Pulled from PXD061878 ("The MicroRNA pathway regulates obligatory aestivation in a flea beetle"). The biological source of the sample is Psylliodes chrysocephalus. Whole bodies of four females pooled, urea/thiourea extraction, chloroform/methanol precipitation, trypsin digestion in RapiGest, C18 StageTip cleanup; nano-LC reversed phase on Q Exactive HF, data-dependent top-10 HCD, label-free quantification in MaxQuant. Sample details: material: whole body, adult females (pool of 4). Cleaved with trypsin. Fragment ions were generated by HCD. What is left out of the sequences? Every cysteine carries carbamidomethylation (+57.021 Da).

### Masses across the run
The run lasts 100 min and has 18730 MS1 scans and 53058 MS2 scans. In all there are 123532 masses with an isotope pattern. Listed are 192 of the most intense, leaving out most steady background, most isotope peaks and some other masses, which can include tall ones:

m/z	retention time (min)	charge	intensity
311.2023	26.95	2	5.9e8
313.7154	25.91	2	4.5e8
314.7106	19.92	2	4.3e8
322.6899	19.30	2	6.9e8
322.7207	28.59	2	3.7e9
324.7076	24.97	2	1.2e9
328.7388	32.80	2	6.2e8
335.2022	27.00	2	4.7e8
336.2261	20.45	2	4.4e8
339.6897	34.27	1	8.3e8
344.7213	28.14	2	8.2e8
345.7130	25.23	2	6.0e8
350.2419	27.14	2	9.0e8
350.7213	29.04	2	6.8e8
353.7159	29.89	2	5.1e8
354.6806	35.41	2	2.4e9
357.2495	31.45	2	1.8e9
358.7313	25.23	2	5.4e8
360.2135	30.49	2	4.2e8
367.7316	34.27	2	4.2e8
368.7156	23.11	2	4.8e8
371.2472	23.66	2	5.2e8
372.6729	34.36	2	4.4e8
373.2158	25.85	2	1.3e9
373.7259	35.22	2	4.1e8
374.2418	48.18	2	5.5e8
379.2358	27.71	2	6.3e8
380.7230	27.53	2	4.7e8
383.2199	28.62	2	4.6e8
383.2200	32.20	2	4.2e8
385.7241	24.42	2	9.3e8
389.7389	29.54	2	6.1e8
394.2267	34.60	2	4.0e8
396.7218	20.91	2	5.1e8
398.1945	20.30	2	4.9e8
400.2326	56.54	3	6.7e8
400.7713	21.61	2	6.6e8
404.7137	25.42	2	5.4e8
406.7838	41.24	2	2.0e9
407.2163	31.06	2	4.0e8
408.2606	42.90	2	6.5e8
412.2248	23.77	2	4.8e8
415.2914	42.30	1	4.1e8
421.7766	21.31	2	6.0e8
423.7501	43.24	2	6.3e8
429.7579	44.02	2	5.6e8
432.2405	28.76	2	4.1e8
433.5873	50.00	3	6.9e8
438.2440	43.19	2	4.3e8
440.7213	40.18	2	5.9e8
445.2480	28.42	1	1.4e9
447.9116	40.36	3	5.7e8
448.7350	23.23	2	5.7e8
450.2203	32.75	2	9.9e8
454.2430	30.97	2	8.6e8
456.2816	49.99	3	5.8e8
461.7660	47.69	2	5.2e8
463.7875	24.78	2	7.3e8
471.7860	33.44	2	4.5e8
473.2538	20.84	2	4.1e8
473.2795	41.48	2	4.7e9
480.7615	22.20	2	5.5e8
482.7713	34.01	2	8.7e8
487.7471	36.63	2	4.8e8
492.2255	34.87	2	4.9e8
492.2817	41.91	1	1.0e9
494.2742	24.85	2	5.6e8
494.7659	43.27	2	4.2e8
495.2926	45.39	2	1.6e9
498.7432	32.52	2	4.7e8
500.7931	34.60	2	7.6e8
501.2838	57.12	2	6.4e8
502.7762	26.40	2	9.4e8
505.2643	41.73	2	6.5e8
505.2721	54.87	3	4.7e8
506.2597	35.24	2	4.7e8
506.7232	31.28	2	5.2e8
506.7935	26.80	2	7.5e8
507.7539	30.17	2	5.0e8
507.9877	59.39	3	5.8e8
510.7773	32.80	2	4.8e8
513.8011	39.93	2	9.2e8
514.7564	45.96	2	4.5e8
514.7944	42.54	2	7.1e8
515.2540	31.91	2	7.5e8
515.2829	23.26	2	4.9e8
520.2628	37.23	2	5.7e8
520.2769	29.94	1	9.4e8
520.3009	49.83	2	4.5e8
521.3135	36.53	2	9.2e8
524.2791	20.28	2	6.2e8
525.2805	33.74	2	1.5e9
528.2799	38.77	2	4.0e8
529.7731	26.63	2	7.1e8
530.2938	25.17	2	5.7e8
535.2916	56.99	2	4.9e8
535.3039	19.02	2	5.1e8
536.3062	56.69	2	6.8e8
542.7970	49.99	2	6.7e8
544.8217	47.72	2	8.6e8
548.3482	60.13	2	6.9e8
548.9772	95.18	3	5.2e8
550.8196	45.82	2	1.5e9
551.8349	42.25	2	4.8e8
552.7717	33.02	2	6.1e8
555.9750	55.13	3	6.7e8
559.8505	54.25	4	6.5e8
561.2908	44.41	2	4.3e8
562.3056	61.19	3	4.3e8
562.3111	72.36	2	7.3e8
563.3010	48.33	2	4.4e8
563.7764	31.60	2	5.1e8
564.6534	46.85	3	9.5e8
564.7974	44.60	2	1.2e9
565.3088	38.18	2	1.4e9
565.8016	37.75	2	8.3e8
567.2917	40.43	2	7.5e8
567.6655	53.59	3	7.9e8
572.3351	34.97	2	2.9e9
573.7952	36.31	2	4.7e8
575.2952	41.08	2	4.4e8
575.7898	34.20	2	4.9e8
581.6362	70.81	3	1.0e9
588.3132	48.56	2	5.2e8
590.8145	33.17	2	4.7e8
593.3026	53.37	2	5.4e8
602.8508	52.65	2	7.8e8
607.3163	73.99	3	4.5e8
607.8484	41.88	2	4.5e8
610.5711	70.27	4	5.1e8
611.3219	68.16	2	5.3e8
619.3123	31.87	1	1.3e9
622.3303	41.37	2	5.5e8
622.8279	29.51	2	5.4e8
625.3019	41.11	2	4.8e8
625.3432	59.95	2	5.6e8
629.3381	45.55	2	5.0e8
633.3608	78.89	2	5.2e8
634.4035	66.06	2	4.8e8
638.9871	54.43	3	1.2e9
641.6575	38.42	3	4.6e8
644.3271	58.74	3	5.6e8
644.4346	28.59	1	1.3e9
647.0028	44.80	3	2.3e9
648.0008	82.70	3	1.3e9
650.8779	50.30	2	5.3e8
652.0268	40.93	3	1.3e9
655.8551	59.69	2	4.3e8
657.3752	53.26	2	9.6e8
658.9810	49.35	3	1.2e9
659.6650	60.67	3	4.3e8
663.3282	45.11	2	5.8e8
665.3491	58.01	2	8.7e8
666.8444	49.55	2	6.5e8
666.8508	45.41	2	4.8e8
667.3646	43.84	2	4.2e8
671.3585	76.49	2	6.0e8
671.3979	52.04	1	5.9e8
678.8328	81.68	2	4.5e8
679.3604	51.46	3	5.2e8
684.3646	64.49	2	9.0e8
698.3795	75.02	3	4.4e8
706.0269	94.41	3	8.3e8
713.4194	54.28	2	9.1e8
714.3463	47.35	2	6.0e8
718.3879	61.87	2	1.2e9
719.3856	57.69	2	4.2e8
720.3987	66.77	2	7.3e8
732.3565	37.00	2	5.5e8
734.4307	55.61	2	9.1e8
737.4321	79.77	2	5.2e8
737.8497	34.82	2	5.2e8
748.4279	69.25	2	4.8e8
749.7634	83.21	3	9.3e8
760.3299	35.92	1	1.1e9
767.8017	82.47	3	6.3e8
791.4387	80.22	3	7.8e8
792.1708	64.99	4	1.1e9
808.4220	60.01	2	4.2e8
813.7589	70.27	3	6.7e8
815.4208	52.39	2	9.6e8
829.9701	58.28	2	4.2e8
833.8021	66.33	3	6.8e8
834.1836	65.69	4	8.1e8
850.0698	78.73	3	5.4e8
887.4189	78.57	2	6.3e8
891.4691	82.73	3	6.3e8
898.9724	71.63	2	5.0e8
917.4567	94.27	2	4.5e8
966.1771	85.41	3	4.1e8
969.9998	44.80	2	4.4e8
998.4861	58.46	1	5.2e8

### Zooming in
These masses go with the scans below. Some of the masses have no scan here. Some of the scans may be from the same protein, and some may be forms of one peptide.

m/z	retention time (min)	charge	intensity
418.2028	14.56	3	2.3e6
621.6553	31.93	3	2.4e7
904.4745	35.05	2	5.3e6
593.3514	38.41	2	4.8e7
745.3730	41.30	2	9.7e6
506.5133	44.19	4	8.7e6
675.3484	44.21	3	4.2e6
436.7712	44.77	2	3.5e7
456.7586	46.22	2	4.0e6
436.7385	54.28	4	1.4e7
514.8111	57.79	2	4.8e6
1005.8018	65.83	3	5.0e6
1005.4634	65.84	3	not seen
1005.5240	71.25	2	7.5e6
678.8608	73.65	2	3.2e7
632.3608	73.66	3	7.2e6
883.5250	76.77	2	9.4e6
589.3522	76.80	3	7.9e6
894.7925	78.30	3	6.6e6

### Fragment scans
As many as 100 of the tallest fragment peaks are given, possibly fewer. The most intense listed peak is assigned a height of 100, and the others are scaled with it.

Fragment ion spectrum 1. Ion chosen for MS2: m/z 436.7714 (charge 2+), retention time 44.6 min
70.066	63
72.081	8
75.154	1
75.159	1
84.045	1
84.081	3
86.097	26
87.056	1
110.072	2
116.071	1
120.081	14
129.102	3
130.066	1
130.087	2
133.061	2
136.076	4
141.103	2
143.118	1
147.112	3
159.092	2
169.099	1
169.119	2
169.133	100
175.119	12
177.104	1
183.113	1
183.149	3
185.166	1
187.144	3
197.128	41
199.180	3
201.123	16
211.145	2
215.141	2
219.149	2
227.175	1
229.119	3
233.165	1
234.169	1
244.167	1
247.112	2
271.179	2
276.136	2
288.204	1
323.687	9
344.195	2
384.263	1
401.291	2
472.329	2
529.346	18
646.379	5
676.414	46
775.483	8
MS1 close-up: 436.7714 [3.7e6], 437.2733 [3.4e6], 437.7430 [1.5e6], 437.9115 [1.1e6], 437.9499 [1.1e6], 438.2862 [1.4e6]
Fragment annotation: 175.119 y1 +R | 288.204 y2 +L | 401.291 y3 +L | 472.329 y4 +A | 529.346 y5 +G | 676.414 y6 +F | 775.483 y7 +V | 197.128 b2 +PV | 344.195 b3 +F | 271.179 y2-NH3 | 384.263 y3-NH3 | 169.133 a2 | 199.180 internal LL-CO | 227.175 internal LL | 276.136 internal FGA | 70.066 imm P | 72.081 imm V | 86.097 imm L/I | 120.081 imm F
Potential peptides:
- PVFGALLR (prob. 0.90)
From: Maternal protein exuperantia (PSYICH_LOCUS9184, A0A9P0GGP8)

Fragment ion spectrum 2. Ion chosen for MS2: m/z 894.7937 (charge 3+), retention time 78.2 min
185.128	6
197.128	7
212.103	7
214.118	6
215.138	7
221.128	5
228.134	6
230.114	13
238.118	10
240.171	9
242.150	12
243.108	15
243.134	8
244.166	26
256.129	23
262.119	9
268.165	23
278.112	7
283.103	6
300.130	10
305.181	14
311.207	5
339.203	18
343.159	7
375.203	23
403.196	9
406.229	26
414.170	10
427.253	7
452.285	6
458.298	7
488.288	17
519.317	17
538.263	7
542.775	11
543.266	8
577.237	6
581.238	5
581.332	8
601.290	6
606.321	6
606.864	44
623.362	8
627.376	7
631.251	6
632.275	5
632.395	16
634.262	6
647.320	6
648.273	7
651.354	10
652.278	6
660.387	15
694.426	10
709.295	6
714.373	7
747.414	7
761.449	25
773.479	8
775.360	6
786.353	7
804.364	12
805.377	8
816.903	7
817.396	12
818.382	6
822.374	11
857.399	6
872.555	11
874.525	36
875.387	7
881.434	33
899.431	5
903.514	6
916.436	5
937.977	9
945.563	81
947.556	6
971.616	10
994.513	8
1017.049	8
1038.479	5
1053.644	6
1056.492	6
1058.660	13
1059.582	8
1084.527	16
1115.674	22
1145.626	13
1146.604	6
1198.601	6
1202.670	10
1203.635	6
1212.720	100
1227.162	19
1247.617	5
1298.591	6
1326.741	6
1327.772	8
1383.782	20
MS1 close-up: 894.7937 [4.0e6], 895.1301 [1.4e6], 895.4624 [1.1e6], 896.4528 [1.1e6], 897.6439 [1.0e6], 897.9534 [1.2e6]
Fragment annotation: 305.181 y3 +SAK | 406.229 y4 +T | 519.317 y5 +L | 632.395 y6 +I | 761.449 y7 +E | 874.525 y8 +L | 945.563 y9 +A | 1058.660 y10 +I | 1115.674 y11 +G | 1212.720 y12 +P | 606.864 y12++ | 1326.741 y13 +N | 1383.782 y14 +G | 581.238 b5 | 652.278 b6 +A | 709.295 b7 +G | 822.374 b8 +L | 1056.492 b10 +AY | 1298.591 b12 +NQ | 747.414 y15-H2O++ | 256.129 b3-H2O | 403.196 b4-H2O | 634.262 b6-H2O | 804.364 b8-H2O | 1038.479 b10-H2O | 185.128 internal LA | 197.128 internal LT-H2O | 212.103 internal NP | 215.138 internal LT | 242.150 internal AGL | 243.108 internal NQ | 243.134 internal LE | 268.165 internal PGI | 278.112 internal YN | 300.130 internal NQG | 339.203 internal PGIA | 414.170 internal NQGN | 427.253 internal IALE | 452.285 internal PGIAL | 581.332 internal PGIALE
Potential peptides:
- ATTFCAGLAYNQGNPGIALEILTSAK via the M+1 peak (prob. 0.99)
From: Pentatricopeptide repeat-containing protein (PSYICH_LOCUS3143, A0A9P0CMI8)

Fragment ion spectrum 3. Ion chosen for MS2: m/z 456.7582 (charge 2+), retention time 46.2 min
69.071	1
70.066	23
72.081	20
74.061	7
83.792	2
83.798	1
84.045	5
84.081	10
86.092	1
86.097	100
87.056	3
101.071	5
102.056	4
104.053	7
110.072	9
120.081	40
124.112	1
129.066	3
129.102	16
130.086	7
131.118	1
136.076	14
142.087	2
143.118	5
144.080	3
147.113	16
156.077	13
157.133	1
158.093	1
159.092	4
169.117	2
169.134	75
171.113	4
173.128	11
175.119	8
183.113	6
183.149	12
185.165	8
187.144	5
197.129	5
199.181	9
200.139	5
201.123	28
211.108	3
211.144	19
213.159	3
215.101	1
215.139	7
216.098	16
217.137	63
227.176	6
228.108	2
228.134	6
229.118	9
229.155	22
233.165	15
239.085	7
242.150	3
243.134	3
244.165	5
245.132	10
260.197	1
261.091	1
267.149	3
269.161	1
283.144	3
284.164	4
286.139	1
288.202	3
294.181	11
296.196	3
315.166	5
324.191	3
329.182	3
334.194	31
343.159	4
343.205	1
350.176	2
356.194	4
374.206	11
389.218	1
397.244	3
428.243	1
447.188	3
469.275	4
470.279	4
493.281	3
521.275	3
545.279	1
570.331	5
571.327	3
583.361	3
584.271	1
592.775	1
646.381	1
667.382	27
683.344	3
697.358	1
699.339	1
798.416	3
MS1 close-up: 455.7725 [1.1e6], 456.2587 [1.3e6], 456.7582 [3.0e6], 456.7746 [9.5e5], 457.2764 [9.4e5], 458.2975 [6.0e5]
Fragment annotation: 147.113 y1 +K | 294.181 y2 +F | 570.331 y4 +LY | 667.382 y5 +P | 334.194 y5++ | 798.416 y6 +M | 245.132 b2 +LM | 129.102 y1-H2O | 130.086 y1-NH3 | 217.137 a2 | 183.149 internal PL-CO | 211.144 internal PL | 374.206 internal PLY | 521.275 internal PLYF | 70.066 imm P | 84.081 imm K-NH3 | 86.097 imm L/I | 104.053 imm M | 120.081 imm F | 136.076 imm Y
Potential peptides:
- LMPLYFK via the M+1 peak (prob. 0.90)
From: Uncharacterized protein (PSYICH_LOCUS12637, A0A9P0GKC2)

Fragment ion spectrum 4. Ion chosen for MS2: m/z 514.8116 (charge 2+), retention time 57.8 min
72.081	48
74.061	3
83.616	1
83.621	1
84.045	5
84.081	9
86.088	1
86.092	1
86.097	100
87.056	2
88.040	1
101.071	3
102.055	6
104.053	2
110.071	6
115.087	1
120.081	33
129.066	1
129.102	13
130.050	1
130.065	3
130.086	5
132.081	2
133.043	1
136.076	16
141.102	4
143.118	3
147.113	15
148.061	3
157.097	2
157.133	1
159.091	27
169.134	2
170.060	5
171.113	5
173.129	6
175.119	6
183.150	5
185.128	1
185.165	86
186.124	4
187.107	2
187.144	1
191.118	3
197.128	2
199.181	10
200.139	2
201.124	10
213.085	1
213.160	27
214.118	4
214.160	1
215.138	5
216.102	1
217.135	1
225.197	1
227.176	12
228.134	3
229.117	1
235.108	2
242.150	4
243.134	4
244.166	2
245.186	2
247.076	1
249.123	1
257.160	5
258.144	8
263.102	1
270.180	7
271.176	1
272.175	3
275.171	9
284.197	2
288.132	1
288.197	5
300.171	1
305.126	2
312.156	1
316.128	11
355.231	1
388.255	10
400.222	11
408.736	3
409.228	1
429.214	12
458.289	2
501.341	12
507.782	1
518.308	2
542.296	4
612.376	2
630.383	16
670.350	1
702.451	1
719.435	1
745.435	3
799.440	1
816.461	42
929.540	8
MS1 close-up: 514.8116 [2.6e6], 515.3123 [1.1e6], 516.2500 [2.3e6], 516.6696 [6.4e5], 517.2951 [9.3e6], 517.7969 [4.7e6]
Fragment annotation: 147.113 y1 +K | 275.171 y2 +Q | 388.255 y3 +L | 501.341 y4 +L | 630.383 y5 +E | 816.461 y6 +W | 408.736 y6++ | 929.540 y7 +L | 213.160 b2 +VL | 129.102 y1-H2O | 130.086 y1-NH3 | 257.160 y2-H2O | 258.144 y2-NH3 | 612.376 y5-H2O | 799.440 y6-NH3 | 400.222 y6-NH3++ | 185.165 a2 | 199.181 internal LL-CO | 215.138 internal EL-CO | 227.176 internal LL | 242.150 internal LQ | 243.134 internal EL | 272.175 internal LW-CO | 288.132 internal WE-CO | 300.171 internal LW | 316.128 internal WE | 355.231 internal LLQ | 429.214 internal LWE | 542.296 internal LWEL | 72.081 imm V | 84.045 imm E-H2O | 84.081 imm K-NH3 | 86.097 imm L/I | 101.071 imm Q | 102.055 imm E | 159.091 imm W
Potential peptides:
- VLWELLQK (prob. 0.99)
From: ABC transporter domain-containing protein (PSYICH_LOCUS9384, A0A9P0D0A0)

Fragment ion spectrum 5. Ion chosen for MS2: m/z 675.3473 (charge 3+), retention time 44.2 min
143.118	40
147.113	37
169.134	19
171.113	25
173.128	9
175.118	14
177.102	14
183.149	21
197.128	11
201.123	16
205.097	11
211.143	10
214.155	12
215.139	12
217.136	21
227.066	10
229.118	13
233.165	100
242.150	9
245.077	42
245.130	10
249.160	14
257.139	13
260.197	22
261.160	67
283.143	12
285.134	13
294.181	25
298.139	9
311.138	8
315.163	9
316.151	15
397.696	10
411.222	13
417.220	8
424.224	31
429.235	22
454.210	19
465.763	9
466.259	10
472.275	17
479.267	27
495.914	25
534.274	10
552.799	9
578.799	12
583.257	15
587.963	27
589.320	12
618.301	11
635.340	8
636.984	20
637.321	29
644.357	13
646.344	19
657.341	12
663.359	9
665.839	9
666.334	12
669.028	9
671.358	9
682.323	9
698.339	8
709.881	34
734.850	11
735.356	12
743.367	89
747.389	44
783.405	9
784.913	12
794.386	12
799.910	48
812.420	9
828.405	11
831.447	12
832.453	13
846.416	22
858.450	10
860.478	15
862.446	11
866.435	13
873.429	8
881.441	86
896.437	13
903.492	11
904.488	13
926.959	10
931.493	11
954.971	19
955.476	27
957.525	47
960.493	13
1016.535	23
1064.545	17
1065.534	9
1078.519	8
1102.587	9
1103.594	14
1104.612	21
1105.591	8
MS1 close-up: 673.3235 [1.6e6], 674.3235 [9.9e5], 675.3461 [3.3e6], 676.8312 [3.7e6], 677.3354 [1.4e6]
Fragment annotation: 147.113 y1 +K | 294.181 y2 +F | 454.210 y3 +C | 583.257 y4 +E | 682.323 y5 +V | 866.435 y7 +LA | 1078.519 y9 +PD | 743.367 y12++ +HNR | 799.910 y13++ +L | 881.441 y14++ +Y | 587.963 y14+++ | 954.971 y15++ +F | 636.984 y15+++ | 261.160 b2 +LF | 424.224 b3 +Y | 578.799 b9++ | 635.340 b10++ +L | 784.913 b13++ +AVE | 735.356 y6-H2O | 665.839 y11-H2O++ | 734.850 y12-NH3++ | 233.165 a2 | 637.321 y15+++ isotope | 666.334 y11-H2O++ isotope | 955.476 y15++ isotope
Potential peptides:
- LFYLHNRPDLAVECFK via the M+2 peak (prob. 0.99)
From: Pentatricopeptide repeat-containing protein (PSYICH_LOCUS3143, A0A9P0CMI8)

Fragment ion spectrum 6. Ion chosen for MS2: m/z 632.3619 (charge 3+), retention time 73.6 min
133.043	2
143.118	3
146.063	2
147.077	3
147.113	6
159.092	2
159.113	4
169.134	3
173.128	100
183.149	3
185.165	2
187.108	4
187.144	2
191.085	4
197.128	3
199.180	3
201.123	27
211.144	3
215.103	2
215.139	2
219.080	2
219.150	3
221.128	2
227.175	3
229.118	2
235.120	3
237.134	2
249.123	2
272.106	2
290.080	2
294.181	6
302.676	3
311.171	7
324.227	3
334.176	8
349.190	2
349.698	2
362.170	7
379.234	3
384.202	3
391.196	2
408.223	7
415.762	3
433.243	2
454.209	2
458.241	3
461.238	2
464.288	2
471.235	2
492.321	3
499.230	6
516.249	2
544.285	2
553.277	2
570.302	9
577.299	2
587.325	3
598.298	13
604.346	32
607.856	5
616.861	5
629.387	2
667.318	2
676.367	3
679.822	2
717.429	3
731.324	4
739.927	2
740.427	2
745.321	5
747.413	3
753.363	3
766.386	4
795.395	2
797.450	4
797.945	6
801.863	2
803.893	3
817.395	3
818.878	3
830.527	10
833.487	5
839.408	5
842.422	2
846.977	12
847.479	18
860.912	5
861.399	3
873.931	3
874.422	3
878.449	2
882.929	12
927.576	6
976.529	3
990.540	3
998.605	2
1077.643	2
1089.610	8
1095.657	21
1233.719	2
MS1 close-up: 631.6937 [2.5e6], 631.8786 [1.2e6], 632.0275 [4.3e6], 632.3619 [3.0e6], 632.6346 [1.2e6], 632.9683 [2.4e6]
Fragment annotation: 147.113 y1 +K | 294.181 y2 +F | 408.223 y3 +N | 604.346 y5 +PV | 302.676 y5++ | 717.429 y6 +I | 415.762 y7++ +L | 464.288 y8++ +P | 998.605 y9 +A | 1095.657 y10 +P | 616.861 y11++ +H | 739.927 y13++ +FV | 797.450 y14++ +D | 846.977 y15++ +V | 201.123 b2 +SI | 391.196 y3-NH3 | 173.128 a2 | 169.134 internal PV-CO | 183.149 internal PL-CO | 187.108 internal VD-CO | 197.128 internal PV | 199.180 internal LI-CO | 211.144 internal PL | 215.103 internal VD | 227.175 internal LI | 235.120 internal HP | 237.134 internal VH | 311.171 internal PVN | 324.227 internal PLI | 362.170 internal VDF | 379.234 internal PAPL | 384.202 internal FVH | 458.241 internal PVNF | 461.238 internal VDFV | 492.321 internal PAPLI | 499.230 internal DFVH | 740.427 y13++ isotope | 797.945 y14++ isotope | 847.479 y15++ isotope
Potential peptides:
- SIVDFVHPAPLIPVNFK via the M+2 peak (prob. 0.99)
From: Uncharacterized protein (PSYICH_LOCUS1135, A0A9P0G749)

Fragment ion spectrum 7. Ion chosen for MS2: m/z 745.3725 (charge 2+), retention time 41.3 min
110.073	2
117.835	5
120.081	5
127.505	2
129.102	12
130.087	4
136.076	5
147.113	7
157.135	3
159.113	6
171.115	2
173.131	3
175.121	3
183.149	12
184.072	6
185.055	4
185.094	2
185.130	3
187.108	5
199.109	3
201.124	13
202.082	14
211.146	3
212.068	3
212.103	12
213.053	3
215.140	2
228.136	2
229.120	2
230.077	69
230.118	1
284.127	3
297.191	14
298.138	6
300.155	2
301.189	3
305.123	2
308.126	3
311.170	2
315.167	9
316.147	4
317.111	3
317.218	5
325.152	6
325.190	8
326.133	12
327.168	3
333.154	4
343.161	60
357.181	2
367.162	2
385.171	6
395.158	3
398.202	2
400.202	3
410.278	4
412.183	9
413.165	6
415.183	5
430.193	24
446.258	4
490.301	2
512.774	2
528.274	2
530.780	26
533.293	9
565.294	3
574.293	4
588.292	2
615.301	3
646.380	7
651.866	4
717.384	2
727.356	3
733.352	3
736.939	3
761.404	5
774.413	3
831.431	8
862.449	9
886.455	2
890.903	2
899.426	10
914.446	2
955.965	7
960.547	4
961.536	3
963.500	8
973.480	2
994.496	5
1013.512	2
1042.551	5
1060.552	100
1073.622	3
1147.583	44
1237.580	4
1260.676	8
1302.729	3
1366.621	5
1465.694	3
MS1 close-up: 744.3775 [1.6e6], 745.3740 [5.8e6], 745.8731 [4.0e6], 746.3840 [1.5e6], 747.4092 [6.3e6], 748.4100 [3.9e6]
Fragment annotation: 147.113 y1 +K | 317.218 y3 +GL | 446.258 y4 +E | 533.293 y5 +S | 646.380 y6 +L | 761.404 y7 +D | 862.449 y8 +T | 963.500 y9 +T | 1060.552 y10 +P | 530.780 y10++ | 1147.583 y11 +S | 574.293 y11++ | 1260.676 y12 +L | 230.077 b2 +ND | 343.161 b3 +L | 430.193 b4 +S | 129.102 y1-H2O | 130.087 y1-NH3 | 1042.551 y10-H2O | 565.294 y11-H2O++ | 212.068 b2-H2O | 213.053 b2-NH3 | 325.152 b3-H2O | 326.133 b3-NH3 | 412.183 b4-H2O | 413.165 b4-NH3 | 202.082 a2 | 315.167 a3 | 171.115 internal GL | 185.094 internal SP | 199.109 internal PT | 201.124 internal LS | 229.120 internal DL | 298.138 internal DLS-H2O | 300.155 internal PTT | 316.147 internal DLS | 415.183 internal PTTD | 615.301 internal PTTDLS
Potential peptides:
- NDLSPTTDLSEGLK (prob. 0.99)
From: NAD(P)-binding domain-containing protein (PSYICH_LOCUS10499, A0A9P0D0A7)
Probably co-isolated: GGPIIGFQVENEYGSTERPGK [z=3] - 212.103 b3 | 301.189 y3 | 325.190 b4 | 774.413 y7 | 831.431 y8 | 994.496 y9 | 1237.580 y11 | 1366.621 y12 | 1465.694 y13

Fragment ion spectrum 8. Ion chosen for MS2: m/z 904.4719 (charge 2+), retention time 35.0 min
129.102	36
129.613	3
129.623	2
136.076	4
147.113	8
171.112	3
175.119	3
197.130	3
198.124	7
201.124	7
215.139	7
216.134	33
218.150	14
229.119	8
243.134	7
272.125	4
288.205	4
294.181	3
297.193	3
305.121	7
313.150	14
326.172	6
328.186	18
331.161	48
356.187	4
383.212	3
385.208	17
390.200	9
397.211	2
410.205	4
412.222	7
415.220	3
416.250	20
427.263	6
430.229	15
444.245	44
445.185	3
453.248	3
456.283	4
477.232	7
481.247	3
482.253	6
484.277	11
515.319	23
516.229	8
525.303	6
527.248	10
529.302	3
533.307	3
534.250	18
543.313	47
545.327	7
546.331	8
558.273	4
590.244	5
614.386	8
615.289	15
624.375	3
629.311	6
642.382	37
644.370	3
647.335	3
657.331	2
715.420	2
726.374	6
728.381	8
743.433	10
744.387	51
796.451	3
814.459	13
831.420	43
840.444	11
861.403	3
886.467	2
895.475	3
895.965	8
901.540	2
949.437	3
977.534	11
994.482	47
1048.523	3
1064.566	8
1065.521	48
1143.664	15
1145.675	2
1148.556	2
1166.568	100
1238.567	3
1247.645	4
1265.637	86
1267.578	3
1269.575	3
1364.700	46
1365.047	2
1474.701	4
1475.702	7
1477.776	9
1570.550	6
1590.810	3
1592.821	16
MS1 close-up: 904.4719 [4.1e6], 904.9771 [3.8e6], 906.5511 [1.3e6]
Fragment annotation: 147.113 y1 +K | 218.150 y2 +A | 390.200 y4 +GD | 477.232 y5 +S | 534.250 y6 +G | 647.335 y7 +L | 744.387 y8 +P | 831.420 y9 +S | 994.482 y10 +Y | 1065.521 y11 +A | 1166.568 y12 +T | 1265.637 y13 +V | 1364.700 y14 +V | 1477.776 y15 +I | 1592.821 y16 +D | 216.134 b2 +SK | 331.161 b3 +D | 444.245 b4 +I | 543.313 b5 +V | 642.382 b6 +V | 743.433 b7 +T | 814.459 b8 +A | 977.534 b9 +Y | 1064.566 b10 +S | 1590.810 b16 | 129.102 y1-H2O | 201.124 y2-NH3 | 726.374 y8-H2O | 1148.556 y12-H2O | 198.124 b2-H2O | 313.150 b3-H2O | 525.303 b5-H2O | 624.375 b6-H2O | 796.451 b8-H2O | 416.250 a4 | 515.319 a5 | 614.386 a6 | 895.475 precursor-H2O++ | 895.965 precursor-NH3++ | 171.112 internal LG | 229.119 internal DI | 328.186 internal DIV | 412.222 internal PLGSG | 456.283 internal KDIV | 527.248 internal PLGSGD | 136.076 imm Y
Potential peptides:
- SKDIVVTAYSPLGSGDAK (prob. 0.75)

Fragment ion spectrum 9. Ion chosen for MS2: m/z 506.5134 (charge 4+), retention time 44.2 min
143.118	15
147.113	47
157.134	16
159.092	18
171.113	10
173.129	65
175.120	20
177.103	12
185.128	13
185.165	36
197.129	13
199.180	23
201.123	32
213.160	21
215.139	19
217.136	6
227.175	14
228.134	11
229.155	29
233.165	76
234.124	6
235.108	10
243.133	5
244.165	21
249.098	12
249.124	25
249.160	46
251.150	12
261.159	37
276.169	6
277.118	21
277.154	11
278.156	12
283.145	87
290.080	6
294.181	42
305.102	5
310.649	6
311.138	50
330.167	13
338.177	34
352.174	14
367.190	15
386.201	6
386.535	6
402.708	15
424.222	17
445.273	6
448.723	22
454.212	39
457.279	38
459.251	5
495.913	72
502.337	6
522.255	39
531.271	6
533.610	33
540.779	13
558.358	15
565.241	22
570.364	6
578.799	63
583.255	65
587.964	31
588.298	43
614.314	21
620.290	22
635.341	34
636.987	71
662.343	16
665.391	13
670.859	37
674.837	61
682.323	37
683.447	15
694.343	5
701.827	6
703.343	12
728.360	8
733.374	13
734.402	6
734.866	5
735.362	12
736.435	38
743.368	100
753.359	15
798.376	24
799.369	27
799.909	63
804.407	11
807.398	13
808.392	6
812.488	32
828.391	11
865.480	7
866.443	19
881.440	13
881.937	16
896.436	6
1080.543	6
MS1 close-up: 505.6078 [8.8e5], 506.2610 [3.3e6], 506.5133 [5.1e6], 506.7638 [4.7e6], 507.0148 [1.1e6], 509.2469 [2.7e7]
Fragment annotation: 147.113 y1 +K | 294.181 y2 +F | 454.212 y3 +C | 583.255 y4 +E | 682.323 y5 +V | 753.359 y6 +A | 866.443 y7 +L | 674.837 y11++ | 743.368 y12++ +H | 495.913 y12+++ | 799.909 y13++ +L | 533.610 y13+++ | 881.440 y14++ +Y | 587.964 y14+++ | 636.987 y15+++ +F | 261.159 b2 +LF | 424.222 b3 +Y | 578.799 b9++ | 386.201 b9+++ | 635.341 b10++ +L | 670.859 b11++ +A | 276.169 y2-H2O | 277.154 y2-NH3 | 565.241 y4-H2O | 662.343 b11-NH3++ | 233.165 a2 | 143.118 internal AV-CO | 157.134 internal LA-CO | 171.113 internal AV | 185.128 internal LA | 251.150 internal LH | 283.145 internal FY-CO | 290.080 internal EC | 311.138 internal FY | 386.535 b9+++ isotope | 588.298 y14+++ isotope | 881.937 y14++ isotope
Potential peptides:
- LFYLHNRPDLAVECFK via the M+1 peak (prob. 0.99)
From: Pentatricopeptide repeat-containing protein (PSYICH_LOCUS3143, A0A9P0CMI8)

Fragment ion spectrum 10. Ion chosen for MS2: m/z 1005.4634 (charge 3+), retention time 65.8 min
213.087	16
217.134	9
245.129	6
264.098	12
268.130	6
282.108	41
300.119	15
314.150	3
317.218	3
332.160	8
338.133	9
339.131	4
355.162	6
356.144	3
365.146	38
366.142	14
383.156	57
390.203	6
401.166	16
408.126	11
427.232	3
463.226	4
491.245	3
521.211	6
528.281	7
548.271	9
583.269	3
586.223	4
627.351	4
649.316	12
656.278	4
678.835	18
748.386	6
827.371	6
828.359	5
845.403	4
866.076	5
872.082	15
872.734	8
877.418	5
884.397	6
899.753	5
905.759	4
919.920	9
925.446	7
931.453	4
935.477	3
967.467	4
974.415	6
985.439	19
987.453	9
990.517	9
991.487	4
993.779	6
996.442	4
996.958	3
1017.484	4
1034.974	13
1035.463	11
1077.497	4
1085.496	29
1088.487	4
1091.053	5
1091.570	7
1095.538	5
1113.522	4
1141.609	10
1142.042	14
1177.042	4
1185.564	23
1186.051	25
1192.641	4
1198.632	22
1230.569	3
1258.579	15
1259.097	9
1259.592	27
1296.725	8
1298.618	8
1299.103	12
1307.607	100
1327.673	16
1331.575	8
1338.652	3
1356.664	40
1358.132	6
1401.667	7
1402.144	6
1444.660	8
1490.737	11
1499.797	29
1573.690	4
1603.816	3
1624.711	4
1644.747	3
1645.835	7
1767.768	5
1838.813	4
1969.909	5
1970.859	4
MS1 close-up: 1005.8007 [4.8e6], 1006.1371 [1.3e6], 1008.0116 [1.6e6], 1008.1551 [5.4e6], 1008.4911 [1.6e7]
Fragment annotation: 390.203 y4 | 491.245 y5 +T | 548.271 y6 +G | 649.316 y7 +T | 748.386 y8 +V | 877.418 y9 +E | 990.517 y10 +I | 1259.592 y13 +PGD | 1356.664 y14 +P | 678.835 y14++ | 827.371 y16++ +CH | 1767.768 y17 +N | 884.397 y17++ | 1838.813 y18 +A | 919.920 y18++ | 1969.909 y19 +M | 985.439 y19++ | 1034.974 y20++ +V | 1085.496 y21++ +T | 1142.042 y22++ +L | 1185.564 y23++ +S | 1259.097 y24++ +F | 1307.607 y25++ +P | 1358.132 y26++ +T | 905.759 y26+++ | 1401.667 y27++ +S | 213.087 b2 +DP | 300.119 b3 +S | 401.166 b4 +T | 845.403 b8 | 1338.652 y14-H2O | 1177.042 y23-NH3++ | 1298.618 y25-H2O++ | 1299.103 y25-NH3++ | 282.108 b3-H2O | 383.156 b4-H2O | 217.134 internal PF-CO | 245.129 internal PF | 314.150 internal PFS-H2O | 332.160 internal PFS
Potential peptides:
- DPSTPFSLTVMANCHPPGDIEVTGTGEGK (prob. 0.99)
From: Uncharacterized protein (PSYICH_LOCUS1135, A0A9P0G749)

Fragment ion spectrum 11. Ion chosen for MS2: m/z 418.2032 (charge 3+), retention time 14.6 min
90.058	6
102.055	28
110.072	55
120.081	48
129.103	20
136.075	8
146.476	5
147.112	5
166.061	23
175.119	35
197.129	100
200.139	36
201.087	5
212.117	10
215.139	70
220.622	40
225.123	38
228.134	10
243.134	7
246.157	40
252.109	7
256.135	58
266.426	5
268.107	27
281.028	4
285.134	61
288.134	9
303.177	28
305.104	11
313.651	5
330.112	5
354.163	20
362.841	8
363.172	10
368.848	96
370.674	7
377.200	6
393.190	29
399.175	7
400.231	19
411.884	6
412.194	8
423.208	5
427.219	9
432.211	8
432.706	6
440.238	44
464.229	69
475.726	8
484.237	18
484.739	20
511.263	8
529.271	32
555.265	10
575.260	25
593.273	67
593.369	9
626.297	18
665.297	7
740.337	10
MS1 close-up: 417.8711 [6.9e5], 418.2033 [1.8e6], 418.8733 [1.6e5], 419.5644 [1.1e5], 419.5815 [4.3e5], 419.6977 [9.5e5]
Fragment annotation: 175.119 y1 +R | 303.177 y2 +Q | 440.238 y3 +H | 220.622 y3++ | 555.265 y4 +D | 740.337 y6 +NA | 370.674 y6++ | 427.219 y7++ +L | 484.237 y8++ +N | 368.848 y9+++ +H | 285.134 b2 +FH | 399.175 b3 +N | 626.297 b5 +LN | 313.651 b5++ | 423.208 y3-NH3 | 475.726 y8-NH3++ | 412.194 precursor-NH3+++ | 110.072 imm H | 120.081 imm F | 484.739 y8++ isotope
Potential peptides:
- FHNLNADHQR via the M+1 peak (prob. 0.99)
From: NAD(P)-binding domain-containing protein (PSYICH_LOCUS10499, A0A9P0D0A7)

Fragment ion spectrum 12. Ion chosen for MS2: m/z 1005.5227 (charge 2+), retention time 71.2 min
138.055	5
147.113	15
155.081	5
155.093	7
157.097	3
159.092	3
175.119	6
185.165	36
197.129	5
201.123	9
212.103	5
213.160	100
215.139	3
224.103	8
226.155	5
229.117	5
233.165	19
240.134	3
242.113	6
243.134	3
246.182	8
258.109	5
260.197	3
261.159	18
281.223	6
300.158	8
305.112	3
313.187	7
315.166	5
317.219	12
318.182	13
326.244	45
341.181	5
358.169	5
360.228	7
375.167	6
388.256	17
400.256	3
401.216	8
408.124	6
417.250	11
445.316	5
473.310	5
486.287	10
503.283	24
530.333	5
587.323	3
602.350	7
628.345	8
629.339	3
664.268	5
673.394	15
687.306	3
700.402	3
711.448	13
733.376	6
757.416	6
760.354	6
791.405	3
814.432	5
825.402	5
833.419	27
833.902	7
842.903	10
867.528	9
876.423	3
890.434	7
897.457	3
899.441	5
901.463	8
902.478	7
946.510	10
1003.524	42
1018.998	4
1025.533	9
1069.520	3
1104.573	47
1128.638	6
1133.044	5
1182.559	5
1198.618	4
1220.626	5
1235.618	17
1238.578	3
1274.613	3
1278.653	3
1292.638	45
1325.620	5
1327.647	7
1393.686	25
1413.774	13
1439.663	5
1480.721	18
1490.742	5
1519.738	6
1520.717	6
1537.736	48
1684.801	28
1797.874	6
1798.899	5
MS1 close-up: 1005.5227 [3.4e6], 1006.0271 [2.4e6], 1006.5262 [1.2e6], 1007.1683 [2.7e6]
Fragment annotation: 147.113 y1 +K | 246.182 y2 +V | 317.219 y3 +A | 388.256 y4 +A | 503.283 y5 +D | 602.350 y6 +V | 673.394 y7 +A | 833.419 y8 +C | 946.510 y9 +L | 1003.524 y10 +G | 1104.573 y11 +T | 1235.618 y12 +M | 1292.638 y13 +G | 1393.686 y14 +T | 1480.721 y15 +S | 1537.736 y16 +G | 1684.801 y17 +F | 842.903 y17++ | 1797.874 y18 +I | 899.441 y18++ | 213.160 b2 +IV | 326.244 b3 +I | 473.310 b4 +F | 530.333 b5 +G | 1274.613 y13-H2O | 1519.738 y16-H2O | 1520.717 y16-NH3 | 833.902 y17-H2O++ | 890.434 y18-H2O++ | 700.402 b7-H2O | 757.416 b8-H2O | 185.165 a2 | 445.316 a4 | 233.165 internal IF-CO | 258.109 internal DAA | 261.159 internal IF | 318.182 internal IFG | 360.228 internal VIF | 417.250 internal VIFG
Potential peptides:
- IVIFGSTGMTGLCAVDAAVK (prob. 0.99)
From: NAD(P)-binding domain-containing protein (PSYICH_LOCUS10499, A0A9P0D0A7)

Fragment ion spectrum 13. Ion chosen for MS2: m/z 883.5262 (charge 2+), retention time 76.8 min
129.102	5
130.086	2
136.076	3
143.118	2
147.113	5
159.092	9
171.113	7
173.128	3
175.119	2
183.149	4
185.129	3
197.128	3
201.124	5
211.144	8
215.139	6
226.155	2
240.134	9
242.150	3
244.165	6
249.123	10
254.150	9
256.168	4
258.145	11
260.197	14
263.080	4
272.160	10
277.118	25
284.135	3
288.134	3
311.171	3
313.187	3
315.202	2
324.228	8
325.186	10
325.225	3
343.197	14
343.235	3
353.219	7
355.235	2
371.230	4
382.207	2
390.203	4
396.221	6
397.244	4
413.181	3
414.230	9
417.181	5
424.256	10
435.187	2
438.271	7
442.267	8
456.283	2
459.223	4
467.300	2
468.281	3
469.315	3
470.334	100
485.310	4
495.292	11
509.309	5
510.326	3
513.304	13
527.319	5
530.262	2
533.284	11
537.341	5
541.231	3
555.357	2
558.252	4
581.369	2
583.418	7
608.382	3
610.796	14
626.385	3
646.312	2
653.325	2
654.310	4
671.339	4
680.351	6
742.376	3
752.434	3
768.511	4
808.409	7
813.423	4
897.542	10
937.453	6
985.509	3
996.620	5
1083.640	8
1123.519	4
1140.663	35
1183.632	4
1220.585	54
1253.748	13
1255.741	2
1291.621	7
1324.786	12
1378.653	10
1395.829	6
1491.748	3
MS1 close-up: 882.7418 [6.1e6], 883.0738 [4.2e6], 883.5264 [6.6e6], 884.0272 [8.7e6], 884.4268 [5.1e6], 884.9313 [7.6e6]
Fragment annotation: 147.113 y1 +K | 260.197 y2 +L | 470.334 y4 +PI | 583.418 y5 +I | 897.542 y8 +ENA | 996.620 y9 +V | 1083.640 y10 +S | 1140.663 y11 +G | 1253.748 y12 +L | 1324.786 y13 +A | 1395.829 y14 +A | 171.113 b2 +VA | 258.145 b3 +S | 371.230 b4 +L | 442.267 b5 +A | 513.304 b6 +A | 626.385 b7 +L | 1183.632 b13 | 129.102 y1-H2O | 130.086 y1-NH3 | 240.134 b3-H2O | 353.219 b4-H2O | 424.256 b5-H2O | 495.292 b6-H2O | 608.382 b7-H2O | 752.434 b9-H2O | 143.118 a2 | 343.235 a4 | 485.310 a6 | 173.128 internal SL-CO | 183.149 internal IP-CO | 185.129 internal LA | 201.124 internal SL | 211.144 internal IP | 242.150 internal ALG | 254.150 internal ASL-H2O | 256.168 internal LAA | 272.160 internal ASL | 313.187 internal AALG | 324.228 internal IPI | 343.197 internal ASLA
Potential peptides:
- VASLAALGSVENAIPILK (prob. 0.99)
From: Pentatricopeptide repeat-containing protein (PSYICH_LOCUS3143, A0A9P0CMI8)

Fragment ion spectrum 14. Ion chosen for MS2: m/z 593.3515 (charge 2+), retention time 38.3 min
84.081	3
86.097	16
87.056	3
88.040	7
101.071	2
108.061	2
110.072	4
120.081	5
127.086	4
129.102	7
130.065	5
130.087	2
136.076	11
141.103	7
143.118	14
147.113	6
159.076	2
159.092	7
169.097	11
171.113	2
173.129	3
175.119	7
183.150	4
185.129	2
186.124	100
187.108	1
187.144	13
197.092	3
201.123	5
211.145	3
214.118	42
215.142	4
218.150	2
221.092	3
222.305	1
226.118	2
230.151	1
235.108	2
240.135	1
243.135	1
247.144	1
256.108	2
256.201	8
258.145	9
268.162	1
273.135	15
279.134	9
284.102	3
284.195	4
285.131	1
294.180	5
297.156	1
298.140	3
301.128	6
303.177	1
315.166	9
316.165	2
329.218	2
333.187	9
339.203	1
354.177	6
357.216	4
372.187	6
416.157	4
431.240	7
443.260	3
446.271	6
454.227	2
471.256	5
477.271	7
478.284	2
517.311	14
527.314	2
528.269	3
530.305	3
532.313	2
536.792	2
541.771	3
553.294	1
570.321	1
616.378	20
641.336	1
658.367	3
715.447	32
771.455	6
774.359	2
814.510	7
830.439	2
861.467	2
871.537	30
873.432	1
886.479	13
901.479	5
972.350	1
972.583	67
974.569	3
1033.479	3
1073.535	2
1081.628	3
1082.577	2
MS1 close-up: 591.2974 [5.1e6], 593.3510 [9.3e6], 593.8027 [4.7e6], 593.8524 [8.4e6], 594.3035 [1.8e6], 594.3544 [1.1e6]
Fragment annotation: 175.119 y1 +R | 333.187 y3 +GT | 446.271 y4 +I | 517.311 y5 +A | 616.378 y6 +V | 715.447 y7 +V | 814.510 y8 +V | 871.537 y9 +G | 972.583 y10 +T | 214.118 b2 +NV | 315.166 b3 +T | 372.187 b4 +G | 471.256 b5 +V | 570.321 b6 +V | 316.165 y3-NH3 | 478.284 y10-NH3++ | 197.092 b2-NH3 | 297.156 b3-H2O | 298.140 b3-NH3 | 354.177 b4-H2O | 454.227 b5-NH3 | 553.294 b6-NH3 | 87.056 a1 | 186.124 a2 | 443.260 a5 | 143.118 internal VA-CO | 159.076 internal TG | 171.113 internal VA | 173.129 internal VT-CO | 185.129 internal AI | 201.123 internal VT | 240.135 internal VTG-H2O | 258.145 internal VTG | 284.195 internal VAI | 357.216 internal VTGV | 86.097 imm L/I
Potential peptides:
- NVTGVVVAIGTR (prob. 0.99)
From: NAD(P)-binding domain-containing protein (PSYICH_LOCUS10499, A0A9P0D0A7)

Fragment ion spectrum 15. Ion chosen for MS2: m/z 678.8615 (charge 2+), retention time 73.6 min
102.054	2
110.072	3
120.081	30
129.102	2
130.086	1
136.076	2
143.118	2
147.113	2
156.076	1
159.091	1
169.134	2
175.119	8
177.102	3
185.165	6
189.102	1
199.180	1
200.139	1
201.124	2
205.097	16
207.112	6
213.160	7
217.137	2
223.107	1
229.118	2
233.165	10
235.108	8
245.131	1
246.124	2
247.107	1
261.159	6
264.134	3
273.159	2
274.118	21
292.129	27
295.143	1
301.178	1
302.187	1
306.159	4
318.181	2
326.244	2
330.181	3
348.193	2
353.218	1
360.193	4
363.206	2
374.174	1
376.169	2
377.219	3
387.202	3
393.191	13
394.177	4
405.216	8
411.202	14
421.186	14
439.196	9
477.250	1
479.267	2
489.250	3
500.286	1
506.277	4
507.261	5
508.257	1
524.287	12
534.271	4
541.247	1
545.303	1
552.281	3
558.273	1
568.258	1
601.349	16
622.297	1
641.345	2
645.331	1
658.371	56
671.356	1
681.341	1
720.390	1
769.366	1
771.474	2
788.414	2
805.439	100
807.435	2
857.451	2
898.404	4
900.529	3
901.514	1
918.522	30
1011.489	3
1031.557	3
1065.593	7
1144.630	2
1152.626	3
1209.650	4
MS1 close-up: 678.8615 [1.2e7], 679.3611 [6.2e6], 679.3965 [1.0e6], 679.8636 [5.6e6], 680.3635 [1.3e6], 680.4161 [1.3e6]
Fragment annotation: 175.119 y1 +R | 306.159 y2 +M | 601.349 y5 +PVV | 658.371 y6 +G | 805.439 y7 +F | 918.522 y8 +I | 1065.593 y9 +F | 1152.626 y10 +S | 1209.650 y11 +G | 205.097 b2 +FG | 292.129 b3 +S | 439.196 b4 +F | 552.281 b5 +I | 641.345 y6-NH3 | 788.414 y7-NH3 | 274.118 b3-H2O | 421.186 b4-H2O | 534.271 b5-H2O | 681.341 b6-H2O | 177.102 a2 | 264.134 a3 | 411.202 a4 | 524.287 a5 | 207.112 internal SF-CO | 233.165 internal FI-CO | 235.108 internal SF | 261.159 internal FI | 318.181 internal IFG | 330.181 internal SFI-H2O | 348.193 internal SFI | 353.218 internal GPVV | 405.216 internal GSFI | 120.081 imm F
Potential peptides:
- FGSFIFGPVVMR (prob. 0.99)
From: Pentatricopeptide repeat-containing protein (PSYICH_LOCUS3143, A0A9P0CMI8)

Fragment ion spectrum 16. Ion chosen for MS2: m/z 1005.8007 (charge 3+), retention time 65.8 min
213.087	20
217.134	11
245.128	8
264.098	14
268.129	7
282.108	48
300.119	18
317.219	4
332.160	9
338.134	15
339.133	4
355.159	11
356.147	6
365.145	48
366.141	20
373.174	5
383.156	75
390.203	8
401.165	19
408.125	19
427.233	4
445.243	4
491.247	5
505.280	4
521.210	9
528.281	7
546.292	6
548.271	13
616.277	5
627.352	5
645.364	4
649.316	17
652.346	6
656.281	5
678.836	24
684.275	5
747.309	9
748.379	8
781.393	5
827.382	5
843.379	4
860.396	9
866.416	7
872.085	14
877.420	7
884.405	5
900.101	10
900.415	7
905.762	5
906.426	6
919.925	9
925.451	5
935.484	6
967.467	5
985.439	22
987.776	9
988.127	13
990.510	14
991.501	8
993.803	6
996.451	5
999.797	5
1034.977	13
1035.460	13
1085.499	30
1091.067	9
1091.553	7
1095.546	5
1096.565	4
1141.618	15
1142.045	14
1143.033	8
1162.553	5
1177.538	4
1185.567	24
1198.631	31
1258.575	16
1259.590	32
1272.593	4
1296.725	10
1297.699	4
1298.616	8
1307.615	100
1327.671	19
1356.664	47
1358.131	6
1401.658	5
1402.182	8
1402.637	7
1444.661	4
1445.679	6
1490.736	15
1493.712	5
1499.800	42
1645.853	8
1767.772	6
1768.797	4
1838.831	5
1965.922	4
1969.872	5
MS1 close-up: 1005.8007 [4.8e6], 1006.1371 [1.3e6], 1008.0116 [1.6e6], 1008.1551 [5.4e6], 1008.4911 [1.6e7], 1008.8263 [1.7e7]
Fragment annotation: 390.203 y4 | 491.247 y5 +T | 548.271 y6 +G | 649.316 y7 +T | 748.379 y8 +V | 877.420 y9 +E | 990.510 y10 +I | 1162.553 y12 +GD | 1356.664 y14 +PP | 678.836 y14++ | 1493.712 y15 +H | 827.382 y16++ +C | 1767.772 y17 +N | 884.405 y17++ | 1838.831 y18 +A | 919.925 y18++ | 1969.872 y19 +M | 985.439 y19++ | 1034.977 y20++ +V | 1085.499 y21++ +T | 1142.045 y22++ +L | 1185.567 y23++ +S | 1307.615 y25++ +PF | 1358.131 y26++ +T | 905.762 y26+++ | 1401.658 y27++ +S | 213.087 b2 +DP | 300.119 b3 +S | 401.165 b4 +T | 373.174 y4-NH3 | 860.396 y9-NH3 | 1298.616 y25-H2O++ | 282.108 b3-H2O | 383.156 b4-H2O | 999.797 precursor-NH3+++ | 217.134 internal PF-CO | 245.128 internal PF | 332.160 internal PFS | 445.243 internal PFSL | 546.292 internal PFSLT | 645.364 internal PFSLTV
Potential peptides:
- DPSTPFSLTVMANCHPPGDIEVTGTGEGK via the M+1 peak (prob. 0.99)
From: Uncharacterized protein (PSYICH_LOCUS1135, A0A9P0G749)

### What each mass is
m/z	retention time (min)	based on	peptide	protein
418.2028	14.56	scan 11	FHNLNADHQR via the M+1 peak	NAD(P)-binding domain-containing protein (A0A9P0D0A7)
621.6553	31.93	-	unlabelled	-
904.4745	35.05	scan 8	SKDIVVTAYSPLGSGDAK (uncertain)	-
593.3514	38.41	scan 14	NVTGVVVAIGTR	NAD(P)-binding domain-containing protein (A0A9P0D0A7)
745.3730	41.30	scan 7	NDLSPTTDLSEGLK	NAD(P)-binding domain-containing protein (A0A9P0D0A7)
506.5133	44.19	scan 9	LFYLHNRPDLAVECFK via the M+1 peak	Pentatricopeptide repeat-containing protein (A0A9P0CMI8)
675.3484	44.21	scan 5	LFYLHNRPDLAVECFK via the M+2 peak	Pentatricopeptide repeat-containing protein (A0A9P0CMI8)
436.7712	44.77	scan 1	PVFGALLR	Maternal protein exuperantia (A0A9P0GGP8)
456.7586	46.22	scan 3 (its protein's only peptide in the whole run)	LMPLYFK via the M+1 peak	Uncharacterized protein (A0A9P0GKC2) (rests on one peptide)
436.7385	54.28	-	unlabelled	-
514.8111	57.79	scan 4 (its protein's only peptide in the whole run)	VLWELLQK	ABC transporter domain-containing protein (A0A9P0D0A0) (rests on one peptide)
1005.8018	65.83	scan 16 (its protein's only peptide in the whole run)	DPSTPFSLTVMANCHPPGDIEVTGTGEGK via the M+1 peak	Uncharacterized protein (A0A9P0G749) (rests on one peptide)
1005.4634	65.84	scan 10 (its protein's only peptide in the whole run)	DPSTPFSLTVMANCHPPGDIEVTGTGEGK	Uncharacterized protein (A0A9P0G749) (rests on one peptide)
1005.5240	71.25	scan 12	IVIFGSTGMTGLCAVDAAVK	NAD(P)-binding domain-containing protein (A0A9P0D0A7)
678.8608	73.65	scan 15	FGSFIFGPVVMR	Pentatricopeptide repeat-containing protein (A0A9P0CMI8)
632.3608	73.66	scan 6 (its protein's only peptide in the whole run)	SIVDFVHPAPLIPVNFK via the M+2 peak	Uncharacterized protein (A0A9P0G749) (rests on one peptide)
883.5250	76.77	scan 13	VASLAALGSVENAIPILK	Pentatricopeptide repeat-containing protein (A0A9P0CMI8)
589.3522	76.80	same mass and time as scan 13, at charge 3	VASLAALGSVENAIPILK	Pentatricopeptide repeat-containing protein (A0A9P0CMI8)
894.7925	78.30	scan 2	ATTFCAGLAYNQGNPGIALEILTSAK via the M+1 peak	Pentatricopeptide repeat-containing protein (A0A9P0CMI8)

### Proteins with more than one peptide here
- Scans 2, 5, 9, 13 and 15: 4 peptides of Pentatricopeptide repeat-containing protein (PSYICH_LOCUS3143, A0A9P0CMI8). These scans cover residues 124-151, 240-265 and 491-508 of its 630 residues.
- Scans 6, 10 and 16: 2 peptides of Uncharacterized protein (PSYICH_LOCUS1135, A0A9P0G749). These scans cover residues 64-80 and 112-140 of its 172 residues.
- Scans 7, 11, 12 and 14: 4 peptides of NAD(P)-binding domain-containing protein (PSYICH_LOCUS10499, A0A9P0D0A7). These scans cover residues 4-23, 65-90 and 123-132 of its 204 residues.